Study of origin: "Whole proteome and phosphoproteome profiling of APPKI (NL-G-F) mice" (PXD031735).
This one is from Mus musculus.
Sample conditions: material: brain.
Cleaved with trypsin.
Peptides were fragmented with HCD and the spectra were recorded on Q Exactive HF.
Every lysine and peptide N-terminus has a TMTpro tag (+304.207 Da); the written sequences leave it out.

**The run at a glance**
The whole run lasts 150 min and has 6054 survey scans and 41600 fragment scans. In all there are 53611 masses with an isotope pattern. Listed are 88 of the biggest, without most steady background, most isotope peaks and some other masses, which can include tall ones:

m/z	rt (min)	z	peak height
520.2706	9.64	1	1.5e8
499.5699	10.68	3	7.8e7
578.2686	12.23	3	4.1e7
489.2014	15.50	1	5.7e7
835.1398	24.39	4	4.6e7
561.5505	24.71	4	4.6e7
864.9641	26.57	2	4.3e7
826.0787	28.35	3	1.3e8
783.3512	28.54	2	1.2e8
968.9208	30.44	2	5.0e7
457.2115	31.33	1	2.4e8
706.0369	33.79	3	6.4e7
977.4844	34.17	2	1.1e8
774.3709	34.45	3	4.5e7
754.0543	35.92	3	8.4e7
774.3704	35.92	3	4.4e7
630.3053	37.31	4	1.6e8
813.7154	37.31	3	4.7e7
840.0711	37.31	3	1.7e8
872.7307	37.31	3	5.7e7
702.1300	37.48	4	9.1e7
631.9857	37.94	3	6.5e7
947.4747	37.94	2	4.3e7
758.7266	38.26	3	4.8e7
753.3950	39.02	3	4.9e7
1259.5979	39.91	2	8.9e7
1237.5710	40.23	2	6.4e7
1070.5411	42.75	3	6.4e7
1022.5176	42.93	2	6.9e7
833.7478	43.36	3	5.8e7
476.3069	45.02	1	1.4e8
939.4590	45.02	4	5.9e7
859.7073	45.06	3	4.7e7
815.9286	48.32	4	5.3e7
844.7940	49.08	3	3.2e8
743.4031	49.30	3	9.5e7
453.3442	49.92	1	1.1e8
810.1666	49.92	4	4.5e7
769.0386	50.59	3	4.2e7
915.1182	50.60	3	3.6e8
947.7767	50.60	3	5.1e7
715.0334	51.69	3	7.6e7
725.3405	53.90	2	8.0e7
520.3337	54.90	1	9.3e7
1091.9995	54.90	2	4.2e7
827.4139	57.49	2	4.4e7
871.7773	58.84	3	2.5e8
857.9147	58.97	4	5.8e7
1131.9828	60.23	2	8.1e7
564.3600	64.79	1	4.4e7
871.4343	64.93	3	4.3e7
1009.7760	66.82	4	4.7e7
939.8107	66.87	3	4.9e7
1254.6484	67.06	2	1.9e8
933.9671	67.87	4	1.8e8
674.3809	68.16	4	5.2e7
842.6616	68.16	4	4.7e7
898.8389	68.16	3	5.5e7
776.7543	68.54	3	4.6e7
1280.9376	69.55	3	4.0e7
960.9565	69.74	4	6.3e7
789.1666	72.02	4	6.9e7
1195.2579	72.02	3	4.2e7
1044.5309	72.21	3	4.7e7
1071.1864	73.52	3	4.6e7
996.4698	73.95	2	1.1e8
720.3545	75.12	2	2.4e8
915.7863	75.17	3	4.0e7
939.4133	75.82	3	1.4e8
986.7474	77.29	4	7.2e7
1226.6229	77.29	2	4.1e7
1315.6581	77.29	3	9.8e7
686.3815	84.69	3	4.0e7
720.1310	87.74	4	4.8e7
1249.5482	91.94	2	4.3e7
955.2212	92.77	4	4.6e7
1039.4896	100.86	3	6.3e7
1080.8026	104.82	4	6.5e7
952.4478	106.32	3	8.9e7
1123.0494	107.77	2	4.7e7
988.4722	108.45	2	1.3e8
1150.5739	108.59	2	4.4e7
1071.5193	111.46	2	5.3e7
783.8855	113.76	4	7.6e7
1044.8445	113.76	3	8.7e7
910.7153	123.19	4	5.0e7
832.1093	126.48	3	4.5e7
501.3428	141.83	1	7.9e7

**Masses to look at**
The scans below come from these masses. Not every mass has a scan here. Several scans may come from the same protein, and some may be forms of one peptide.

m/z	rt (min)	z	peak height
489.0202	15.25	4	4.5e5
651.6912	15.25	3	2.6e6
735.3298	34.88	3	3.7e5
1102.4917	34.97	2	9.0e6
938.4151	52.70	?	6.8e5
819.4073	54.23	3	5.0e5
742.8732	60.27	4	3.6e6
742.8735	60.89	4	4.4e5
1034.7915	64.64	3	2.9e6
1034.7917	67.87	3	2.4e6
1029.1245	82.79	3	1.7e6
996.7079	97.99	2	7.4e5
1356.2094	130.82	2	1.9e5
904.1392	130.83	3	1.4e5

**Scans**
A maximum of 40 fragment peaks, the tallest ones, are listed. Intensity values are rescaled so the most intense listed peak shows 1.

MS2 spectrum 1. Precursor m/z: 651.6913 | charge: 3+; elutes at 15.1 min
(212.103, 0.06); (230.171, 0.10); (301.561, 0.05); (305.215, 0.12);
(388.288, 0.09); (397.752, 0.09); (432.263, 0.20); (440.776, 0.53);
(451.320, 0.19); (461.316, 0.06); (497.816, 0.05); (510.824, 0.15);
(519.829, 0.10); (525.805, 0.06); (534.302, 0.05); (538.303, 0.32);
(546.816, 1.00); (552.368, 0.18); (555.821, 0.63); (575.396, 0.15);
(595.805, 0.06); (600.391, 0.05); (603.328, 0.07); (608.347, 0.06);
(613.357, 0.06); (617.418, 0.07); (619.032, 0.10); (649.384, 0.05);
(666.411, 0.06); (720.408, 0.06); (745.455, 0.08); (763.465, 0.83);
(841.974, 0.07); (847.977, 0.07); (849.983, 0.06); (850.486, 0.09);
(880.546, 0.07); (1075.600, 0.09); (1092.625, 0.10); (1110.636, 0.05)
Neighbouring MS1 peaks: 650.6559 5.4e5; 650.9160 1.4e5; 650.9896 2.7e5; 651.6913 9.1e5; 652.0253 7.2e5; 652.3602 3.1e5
Matches:
- RRPPS(+79.97)PDPNTK	0.99
Protein: Spectrin beta chain, non-erythrocytic 1 (Sptbn1, Q62261)
Fragment annotation:
m/z 451.320: y(1)
m/z 552.368: y(2)
m/z 666.411: y(3)
m/z 763.465: y(4)
m/z 461.316: b(1)
m/z 617.418: b(2)
m/z 595.805: b(7)²⁺
m/z 649.384: y(3)-NH3
m/z 745.455: y(4)-H2O
m/z 600.391: b(2)-NH3
m/z 397.752: b(4)-NH3²⁺
m/z 880.546: b(5)-H3PO4
m/z 440.776: b(5)-H3PO4²⁺
m/z 1092.625: b(7)-H3PO4
m/z 546.816: b(7)-H3PO4²⁺
m/z 619.032: precursor-H3PO4³⁺
m/z 212.103: internal-PN
m/z 305.215: cleaved tag

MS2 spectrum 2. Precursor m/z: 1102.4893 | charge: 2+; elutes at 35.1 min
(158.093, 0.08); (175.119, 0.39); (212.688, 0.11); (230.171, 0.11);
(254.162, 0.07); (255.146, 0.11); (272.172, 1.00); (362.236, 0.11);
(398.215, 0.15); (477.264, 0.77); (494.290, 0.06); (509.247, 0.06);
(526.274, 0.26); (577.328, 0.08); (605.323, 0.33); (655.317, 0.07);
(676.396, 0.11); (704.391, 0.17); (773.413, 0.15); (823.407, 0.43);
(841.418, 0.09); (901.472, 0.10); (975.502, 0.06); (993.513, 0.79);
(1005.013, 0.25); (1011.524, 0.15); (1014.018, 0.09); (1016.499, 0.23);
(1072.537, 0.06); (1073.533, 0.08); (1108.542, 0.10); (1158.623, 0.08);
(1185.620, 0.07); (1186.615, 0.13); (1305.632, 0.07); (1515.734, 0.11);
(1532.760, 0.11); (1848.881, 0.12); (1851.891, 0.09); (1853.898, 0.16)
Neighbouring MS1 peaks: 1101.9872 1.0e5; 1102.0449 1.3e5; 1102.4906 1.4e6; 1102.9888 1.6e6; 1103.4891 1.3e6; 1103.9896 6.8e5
Matches:
- GDQVS(+79.97)QNGLPAEQGS(+79.97)PR	0.99
Protein: Spectrin beta chain, non-erythrocytic 1 (Sptbn1, Q62261)
Fragment annotation:
m/z 175.119: y(1)
m/z 272.172: y(2)
m/z 362.236: b(1)
m/z 477.264: b(2)
m/z 605.323: b(3)
m/z 704.391: b(4)
m/z 158.093: y(1)-NH3
m/z 254.162: y(2)-H2O
m/z 255.146: y(2)-NH3
m/z 398.215: y(4)-H3PO4
m/z 526.274: y(5)-H3PO4
m/z 655.317: y(6)-H3PO4
m/z 823.407: y(8)-H3PO4
m/z 993.513: y(10)-H3PO4
m/z 773.413: b(5)-H3PO4
m/z 901.472: b(6)-H3PO4
m/z 1072.537: b(8)-H3PO4
m/z 1185.620: b(9)-H3PO4
m/z 577.328: a(3)
m/z 676.396: a(4)
m/z 1073.533: b(8)-H3PO4 13C

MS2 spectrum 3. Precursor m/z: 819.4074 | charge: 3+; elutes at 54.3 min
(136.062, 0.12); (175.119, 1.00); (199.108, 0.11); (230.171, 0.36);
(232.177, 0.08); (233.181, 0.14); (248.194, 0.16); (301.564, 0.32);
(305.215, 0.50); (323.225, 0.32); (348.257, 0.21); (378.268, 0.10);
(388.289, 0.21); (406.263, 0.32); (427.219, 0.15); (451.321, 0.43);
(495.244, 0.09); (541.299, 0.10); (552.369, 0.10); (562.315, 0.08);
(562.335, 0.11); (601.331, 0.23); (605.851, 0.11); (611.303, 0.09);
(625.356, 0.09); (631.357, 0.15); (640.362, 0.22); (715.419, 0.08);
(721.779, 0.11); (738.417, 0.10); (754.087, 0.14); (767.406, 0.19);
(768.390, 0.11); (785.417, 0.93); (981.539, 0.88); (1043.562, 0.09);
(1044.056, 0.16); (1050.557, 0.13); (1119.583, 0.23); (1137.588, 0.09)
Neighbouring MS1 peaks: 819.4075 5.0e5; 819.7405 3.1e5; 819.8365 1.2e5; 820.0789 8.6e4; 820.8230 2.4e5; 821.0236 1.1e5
Matches:
- TSS(+79.97)KESS(+79.97)PVPSPTLDR	0.50
- TS(+79.97)SKESS(+79.97)PVPSPTLDR	0.45
Positional isomers that this scan does not fully resolve.
Protein: Spectrin beta chain, non-erythrocytic 1 (Sptbn1, Q62261)
Fragment annotation under the best match:
m/z 175.119: y(1)
m/z 601.331: y(5)
m/z 785.417: y(7)
m/z 981.539: y(9)
m/z 406.263: b(1)
m/z 767.406: y(7)-H2O
m/z 768.390: y(7)-NH3
m/z 1050.557: y(10)-H3PO4
m/z 1137.588: y(11)-H3PO4
m/z 562.315: b(3)-H3PO4
m/z 562.335: b(5)-H3PO4²⁺
m/z 605.851: b(6)-H3PO4²⁺
m/z 378.268: a(1)
m/z 199.108: internal-PT
m/z 427.219: internal-PTLD
m/z 611.303: internal-PSPTLD
m/z 305.215: cleaved tag

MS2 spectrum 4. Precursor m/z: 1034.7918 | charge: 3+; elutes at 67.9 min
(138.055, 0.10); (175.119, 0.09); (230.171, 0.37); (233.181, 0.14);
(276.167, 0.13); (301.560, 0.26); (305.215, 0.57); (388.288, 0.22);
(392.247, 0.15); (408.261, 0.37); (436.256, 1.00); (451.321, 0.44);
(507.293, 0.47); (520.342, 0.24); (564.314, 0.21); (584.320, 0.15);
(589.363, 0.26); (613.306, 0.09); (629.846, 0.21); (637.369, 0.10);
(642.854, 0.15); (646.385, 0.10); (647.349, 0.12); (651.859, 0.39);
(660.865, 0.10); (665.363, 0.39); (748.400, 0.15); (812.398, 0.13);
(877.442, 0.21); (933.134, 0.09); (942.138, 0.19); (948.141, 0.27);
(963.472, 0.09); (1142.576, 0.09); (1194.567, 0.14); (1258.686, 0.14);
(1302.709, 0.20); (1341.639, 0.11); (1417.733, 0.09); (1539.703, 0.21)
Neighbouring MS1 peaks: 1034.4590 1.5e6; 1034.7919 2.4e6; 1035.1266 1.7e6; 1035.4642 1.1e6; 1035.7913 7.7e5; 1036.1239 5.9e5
Matches:
- MAGTM(+15.99)ET(+79.97)SEMVNGAAEQRTSS(+79.97)K with an M+2 precursor	0.40
- MAGTM(+15.99)ETS(+79.97)EMVNGAAEQRTSS(+79.97)K with an M+2 precursor	0.30
Positional isomers that this scan does not fully resolve.
Protein: Spectrin beta chain, non-erythrocytic 1 (Sptbn1, Q62261), if the peptide is right
Fragment annotation under the best match:
m/z 451.321: y(1)
m/z 436.256: b(1)
m/z 507.293: b(2)
m/z 564.314: b(3)
m/z 665.363: b(4)
m/z 812.398: b(5)
m/z 520.342: y(2)-H3PO4
m/z 660.865: y(10)-H3PO4²⁺
m/z 647.349: b(4)-H2O
m/z 748.400: b(5)-CH4SO
m/z 877.442: b(6)-CH4SO
m/z 408.261: a(1)
m/z 637.369: a(4)
m/z 305.215: cleaved tag

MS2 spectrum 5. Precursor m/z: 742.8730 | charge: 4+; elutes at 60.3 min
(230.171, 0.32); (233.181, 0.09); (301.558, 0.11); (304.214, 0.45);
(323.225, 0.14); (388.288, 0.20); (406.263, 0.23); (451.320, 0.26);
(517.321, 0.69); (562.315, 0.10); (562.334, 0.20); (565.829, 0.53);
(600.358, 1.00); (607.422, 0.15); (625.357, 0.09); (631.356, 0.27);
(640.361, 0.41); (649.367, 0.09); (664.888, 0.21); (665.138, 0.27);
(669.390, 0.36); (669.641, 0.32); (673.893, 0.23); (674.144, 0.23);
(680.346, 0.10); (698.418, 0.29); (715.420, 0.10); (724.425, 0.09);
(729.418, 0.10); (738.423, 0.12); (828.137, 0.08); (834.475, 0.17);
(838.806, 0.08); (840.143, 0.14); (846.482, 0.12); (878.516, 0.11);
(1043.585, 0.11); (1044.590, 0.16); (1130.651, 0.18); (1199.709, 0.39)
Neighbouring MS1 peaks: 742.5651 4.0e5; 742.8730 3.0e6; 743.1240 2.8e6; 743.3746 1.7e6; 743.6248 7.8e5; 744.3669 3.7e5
Matches:
- TSS(+79.97)KESS(+79.97)PVPS(+79.97)PTLDRK	0.40
- TS(+79.97)SKESS(+79.97)PVPS(+79.97)PTLDRK	0.30
- TSS(+79.97)KES(+79.97)SPVPS(+79.97)PTLDRK	0.05
Positional isomers that this scan does not fully resolve.
Protein: Spectrin beta chain, non-erythrocytic 1 (Sptbn1, Q62261), if the peptide is right
Fragment annotation under the best match:
m/z 451.320: y(1)
m/z 607.422: y(2)
m/z 304.214: y(2)²⁺
m/z 517.321: y(6)²⁺
m/z 406.263: b(1)
m/z 1199.709: y(8)-H3PO4
m/z 600.358: y(8)-H3PO4²⁺
m/z 698.418: y(10)-H3PO4²⁺
m/z 562.315: b(3)-H3PO4
m/z 562.334: b(5)-H3PO4²⁺

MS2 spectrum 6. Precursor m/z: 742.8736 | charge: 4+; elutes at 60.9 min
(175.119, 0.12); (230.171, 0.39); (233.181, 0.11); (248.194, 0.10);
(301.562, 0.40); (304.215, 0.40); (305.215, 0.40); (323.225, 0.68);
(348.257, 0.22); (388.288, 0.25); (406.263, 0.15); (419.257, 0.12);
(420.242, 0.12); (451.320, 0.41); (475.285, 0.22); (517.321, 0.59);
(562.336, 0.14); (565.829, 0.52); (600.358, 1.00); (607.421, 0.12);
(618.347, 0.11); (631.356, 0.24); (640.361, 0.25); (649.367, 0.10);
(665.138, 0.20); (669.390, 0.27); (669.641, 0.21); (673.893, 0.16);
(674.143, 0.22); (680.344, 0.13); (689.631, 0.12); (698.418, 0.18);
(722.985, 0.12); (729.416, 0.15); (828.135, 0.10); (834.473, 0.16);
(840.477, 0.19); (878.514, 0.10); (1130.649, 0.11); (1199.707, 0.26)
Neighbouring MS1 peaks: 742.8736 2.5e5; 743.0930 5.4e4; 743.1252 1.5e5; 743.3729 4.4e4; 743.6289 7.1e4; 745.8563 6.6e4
Matches:
- TS(+79.97)SKESS(+79.97)PVPS(+79.97)PTLDRK	0.50
- TSS(+79.97)KESS(+79.97)PVPS(+79.97)PTLDRK	0.20
- TS(+79.97)SKES(+79.97)SPVPS(+79.97)PTLDRK	0.05
Positional isomers that this scan does not fully resolve.
Protein: Spectrin beta chain, non-erythrocytic 1 (Sptbn1, Q62261), if the peptide is right
Fragment annotation under the best match:
m/z 451.320: y(1)
m/z 607.421: y(2)
m/z 304.215: y(2)²⁺
m/z 517.321: y(6)²⁺
m/z 406.263: b(1)
m/z 1199.707: y(8)-H3PO4
m/z 600.358: y(8)-H3PO4²⁺
m/z 698.418: y(10)-H3PO4²⁺
m/z 475.285: b(2)-H3PO4
m/z 562.336: b(5)-H3PO4²⁺
m/z 305.215: cleaved tag

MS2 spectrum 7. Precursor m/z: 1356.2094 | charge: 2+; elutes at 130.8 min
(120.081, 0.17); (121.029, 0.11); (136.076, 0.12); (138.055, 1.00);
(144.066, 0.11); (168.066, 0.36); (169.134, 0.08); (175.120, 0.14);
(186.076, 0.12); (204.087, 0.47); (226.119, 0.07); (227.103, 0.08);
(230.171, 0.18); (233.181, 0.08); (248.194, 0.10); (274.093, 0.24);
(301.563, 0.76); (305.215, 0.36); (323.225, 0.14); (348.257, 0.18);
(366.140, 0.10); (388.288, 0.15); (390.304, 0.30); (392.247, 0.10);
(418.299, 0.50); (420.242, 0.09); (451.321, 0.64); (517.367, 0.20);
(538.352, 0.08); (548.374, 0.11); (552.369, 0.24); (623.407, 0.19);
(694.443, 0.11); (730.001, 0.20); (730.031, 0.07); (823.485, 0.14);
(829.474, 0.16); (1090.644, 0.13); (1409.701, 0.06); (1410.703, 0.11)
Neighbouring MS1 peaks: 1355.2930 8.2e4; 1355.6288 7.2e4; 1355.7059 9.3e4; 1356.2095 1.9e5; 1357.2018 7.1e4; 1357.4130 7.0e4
Matches:
- LVS(+79.97)QDNFGFDLPAVEAATK with an M+1 precursor	0.99
Protein: Spectrin beta chain, non-erythrocytic 1 (Sptbn1, Q62261)
Fragment annotation:
m/z 451.321: y(1)
m/z 552.369: y(2)
m/z 623.407: y(3)
m/z 694.443: y(4)
m/z 823.485: y(5)
m/z 1090.644: y(8)
m/z 418.299: b(1)
m/z 517.367: b(2)
m/z 829.474: b(5)-H3PO4
m/z 1409.701: b(10)-H3PO4
m/z 390.304: a(1)
m/z 120.081: imm. F
m/z 305.215: cleaved tag
m/z 1410.703: b(10)-H3PO4 13C

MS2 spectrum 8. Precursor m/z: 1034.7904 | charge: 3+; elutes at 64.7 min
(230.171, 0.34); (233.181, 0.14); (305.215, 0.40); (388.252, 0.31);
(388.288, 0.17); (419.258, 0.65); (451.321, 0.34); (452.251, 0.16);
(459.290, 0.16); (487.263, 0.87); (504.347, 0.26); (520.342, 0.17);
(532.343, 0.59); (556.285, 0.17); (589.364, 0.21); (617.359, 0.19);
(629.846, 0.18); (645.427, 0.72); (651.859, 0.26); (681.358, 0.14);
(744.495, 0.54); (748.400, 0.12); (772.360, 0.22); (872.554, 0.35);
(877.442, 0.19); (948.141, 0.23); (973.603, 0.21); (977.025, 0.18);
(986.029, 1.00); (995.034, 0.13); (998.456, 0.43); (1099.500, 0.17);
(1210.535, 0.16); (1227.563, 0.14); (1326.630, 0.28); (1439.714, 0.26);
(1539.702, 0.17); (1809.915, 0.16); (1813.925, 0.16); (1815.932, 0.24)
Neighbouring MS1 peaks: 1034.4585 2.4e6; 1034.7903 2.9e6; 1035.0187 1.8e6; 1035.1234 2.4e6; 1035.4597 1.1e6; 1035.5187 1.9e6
Matches:
- M(+15.99)AGTMET(+79.97)SEMVNGAAEQRTSS(+79.97)K with an M+2 precursor	0.15
- M(+15.99)AGTMETS(+79.97)EMVNGAAEQRTSS(+79.97)K with an M+2 precursor	0.10
- M(+15.99)AGTMETSEMVNGAAEQRTS(+79.97)S(+79.97)K with an M+2 precursor	0.05
- M(+15.99)AGTMETSEMVN(+0.98)GAAEQRT(+79.97)S(+79.97)SK with an M+1 precursor	0.05
Protein: Spectrin beta chain, non-erythrocytic 1 (Sptbn1, Q62261), if the peptide is right
Fragment annotation under the best match:
m/z 451.321: y(1)
m/z 1210.535: y(18)²⁺
m/z 452.251: b(1)
m/z 681.358: b(4)
m/z 520.342: y(2)-H3PO4
m/z 459.290: b(2)-CH4SO
m/z 617.359: b(4)-CH4SO
m/z 748.400: b(5)-CH4SO
m/z 877.442: b(6)-CH4SO
m/z 305.215: cleaved tag

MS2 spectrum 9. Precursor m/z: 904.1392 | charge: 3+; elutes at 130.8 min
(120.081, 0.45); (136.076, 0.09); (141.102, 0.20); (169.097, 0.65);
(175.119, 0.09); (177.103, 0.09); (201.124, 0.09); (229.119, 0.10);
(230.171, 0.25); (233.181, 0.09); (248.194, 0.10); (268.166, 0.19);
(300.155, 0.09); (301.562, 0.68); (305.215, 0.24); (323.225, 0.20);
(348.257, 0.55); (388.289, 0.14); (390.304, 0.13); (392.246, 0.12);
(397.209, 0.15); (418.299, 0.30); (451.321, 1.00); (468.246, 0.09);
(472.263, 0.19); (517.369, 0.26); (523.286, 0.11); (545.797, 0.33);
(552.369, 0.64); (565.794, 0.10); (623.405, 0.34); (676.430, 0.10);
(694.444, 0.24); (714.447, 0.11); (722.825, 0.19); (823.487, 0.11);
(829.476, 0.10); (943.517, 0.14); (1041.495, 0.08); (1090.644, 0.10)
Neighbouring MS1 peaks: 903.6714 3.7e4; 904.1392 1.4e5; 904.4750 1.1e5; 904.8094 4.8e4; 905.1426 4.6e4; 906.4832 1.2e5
Matches:
- LVS(+79.97)QDNFGFDLPAVEAATK	0.99
Protein: Spectrin beta chain, non-erythrocytic 1 (Sptbn1, Q62261)
Fragment annotation:
m/z 451.321: y(1)
m/z 552.369: y(2)
m/z 623.405: y(3)
m/z 694.444: y(4)
m/z 823.487: y(5)
m/z 1090.644: y(8)
m/z 418.299: b(1)
m/z 517.369: b(2)
m/z 1041.495: b(6)
m/z 676.430: y(4)-H2O
m/z 714.447: b(4)-H3PO4
m/z 829.476: b(5)-H3PO4
m/z 943.517: b(6)-H3PO4
m/z 390.304: a(1)
m/z 141.102: internal-PA-CO
m/z 169.097: internal-PA
m/z 201.124: internal-DL-CO
m/z 229.119: internal-DL
m/z 268.166: internal-PAV
m/z 300.155: internal-AVE
m/z 397.209: internal-DLPA
m/z 468.246: internal-PAVEA
m/z 120.081: imm. F
m/z 305.215: cleaved tag

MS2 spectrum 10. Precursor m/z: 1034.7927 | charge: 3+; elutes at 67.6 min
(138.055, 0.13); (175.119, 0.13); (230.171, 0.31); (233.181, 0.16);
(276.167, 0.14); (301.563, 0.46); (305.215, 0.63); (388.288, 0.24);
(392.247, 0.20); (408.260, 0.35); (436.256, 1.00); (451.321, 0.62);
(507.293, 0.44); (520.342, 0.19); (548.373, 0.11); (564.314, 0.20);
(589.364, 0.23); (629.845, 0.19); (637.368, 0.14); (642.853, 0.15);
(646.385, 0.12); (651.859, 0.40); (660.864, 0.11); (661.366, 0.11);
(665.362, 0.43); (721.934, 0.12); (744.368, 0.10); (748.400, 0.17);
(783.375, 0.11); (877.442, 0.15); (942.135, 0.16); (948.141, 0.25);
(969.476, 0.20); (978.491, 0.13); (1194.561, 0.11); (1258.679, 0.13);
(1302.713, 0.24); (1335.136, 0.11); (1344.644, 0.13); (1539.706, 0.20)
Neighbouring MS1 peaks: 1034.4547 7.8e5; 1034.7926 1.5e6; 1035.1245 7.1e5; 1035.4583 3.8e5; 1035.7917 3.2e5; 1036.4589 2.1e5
Matches:
- MAGTM(+15.99)ET(+79.97)SEMVNGAAEQRTSS(+79.97)K with an M+2 precursor	0.30
- MAGTM(+15.99)ETS(+79.97)EMVNGAAEQRTSS(+79.97)K with an M+2 precursor	0.25
- MAGTM(+15.99)ETS(+79.97)EMVN(+0.98)GAAEQRT(+79.97)SSK with an M+1 precursor	0.15
Protein: Spectrin beta chain, non-erythrocytic 1 (Sptbn1, Q62261), if the peptide is right
Fragment annotation under the best match:
m/z 451.321: y(1)
m/z 436.256: b(1)
m/z 507.293: b(2)
m/z 564.314: b(3)
m/z 665.362: b(4)
m/z 520.342: y(2)-H3PO4
m/z 1344.644: y(9)-NH3
m/z 660.864: y(10)-H3PO4²⁺
m/z 748.400: b(5)-CH4SO
m/z 877.442: b(6)-CH4SO
m/z 408.260: a(1)
m/z 637.368: a(4)
m/z 305.215: cleaved tag
m/z 661.366: y(10)-H3PO4²⁺ 13C

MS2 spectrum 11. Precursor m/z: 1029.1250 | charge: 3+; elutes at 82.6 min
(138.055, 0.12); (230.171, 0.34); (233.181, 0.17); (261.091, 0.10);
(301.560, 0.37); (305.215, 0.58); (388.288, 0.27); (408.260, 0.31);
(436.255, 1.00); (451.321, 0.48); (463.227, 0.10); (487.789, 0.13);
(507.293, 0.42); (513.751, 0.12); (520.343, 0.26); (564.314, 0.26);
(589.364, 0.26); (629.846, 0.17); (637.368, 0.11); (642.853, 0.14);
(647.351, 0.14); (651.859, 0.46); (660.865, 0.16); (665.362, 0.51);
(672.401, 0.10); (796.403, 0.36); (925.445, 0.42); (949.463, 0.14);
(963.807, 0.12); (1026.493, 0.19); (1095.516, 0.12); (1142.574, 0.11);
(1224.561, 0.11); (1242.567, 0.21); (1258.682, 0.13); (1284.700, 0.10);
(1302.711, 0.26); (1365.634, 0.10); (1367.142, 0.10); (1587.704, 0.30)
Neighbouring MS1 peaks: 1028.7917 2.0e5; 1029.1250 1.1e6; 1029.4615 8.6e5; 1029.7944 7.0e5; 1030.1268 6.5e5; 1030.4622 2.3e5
Matches:
- MAGTMETSEMVN(+0.98)GAAEQRT(+79.97)S(+79.97)SK	0.60
- MAGTMETSEMVNGAAEQRTS(+79.97)S(+79.97)K with an M+1 precursor	0.15
- MAGTMETSEMVNGAAEQRT(+79.97)SS(+79.97)K with an M+1 precursor	0.10
Protein: Spectrin beta chain, non-erythrocytic 1 (Sptbn1, Q62261)
Fragment annotation under the best match:
m/z 451.321: y(1)
m/z 436.255: b(1)
m/z 507.293: b(2)
m/z 564.314: b(3)
m/z 665.362: b(4)
m/z 796.403: b(5)
m/z 925.445: b(6)
m/z 1026.493: b(7)
m/z 1242.567: b(9)
m/z 1587.704: b(12)
m/z 520.343: y(2)-H2O
m/z 647.351: b(4)-H2O
m/z 1095.516: b(8)-H2O
m/z 1224.561: b(9)-H2O
m/z 408.260: a(1)
m/z 637.368: a(4)
m/z 261.091: internal-ME
m/z 305.215: cleaved tag

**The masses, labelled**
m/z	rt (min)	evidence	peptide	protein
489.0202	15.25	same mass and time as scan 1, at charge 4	RRPPS(+79.97)PDPNTK	Sptbn1
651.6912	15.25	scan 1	RRPPS(+79.97)PDPNTK	Sptbn1
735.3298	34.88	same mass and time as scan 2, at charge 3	GDQVS(+79.97)QNGLPAEQGS(+79.97)PR	Sptbn1
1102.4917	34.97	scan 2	GDQVS(+79.97)QNGLPAEQGS(+79.97)PR	Sptbn1
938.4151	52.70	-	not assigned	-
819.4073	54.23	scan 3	TSS(+79.97)KESS(+79.97)PVPSPTLDR (site uncertain)	Sptbn1
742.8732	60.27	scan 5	TSS(+79.97)KESS(+79.97)PVPS(+79.97)PTLDRK (only a guess)	Sptbn1, if the peptide is right
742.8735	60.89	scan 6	TS(+79.97)SKESS(+79.97)PVPS(+79.97)PTLDRK (uncertain)	Sptbn1, if the peptide is right
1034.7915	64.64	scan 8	M(+15.99)AGTMET(+79.97)SEMVNGAAEQRTSS(+79.97)K with an M+2 precursor (only a guess)	Sptbn1, if the peptide is right
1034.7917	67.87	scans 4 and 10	MAGTM(+15.99)ET(+79.97)SEMVNGAAEQRTSS(+79.97)K with an M+2 precursor (only a guess)	Sptbn1, if the peptide is right
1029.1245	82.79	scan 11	MAGTMETSEMVN(+0.98)GAAEQRT(+79.97)S(+79.97)SK (modification uncertain)	Sptbn1
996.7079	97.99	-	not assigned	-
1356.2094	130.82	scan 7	LVS(+79.97)QDNFGFDLPAVEAATK with an M+1 precursor	Sptbn1
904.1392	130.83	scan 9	LVS(+79.97)QDNFGFDLPAVEAATK	Sptbn1

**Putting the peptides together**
- Scans 1, 2, 3, 7, 9 and 11: 5 peptides of Spectrin beta chain, non-erythrocytic 1 (Sptbn1, Q62261). These scans cover residues 444-462, 2098-2108 and 2123-2173 of its 2363 residues. Scans 4, 5, 6, 8 and 10 may belong here too.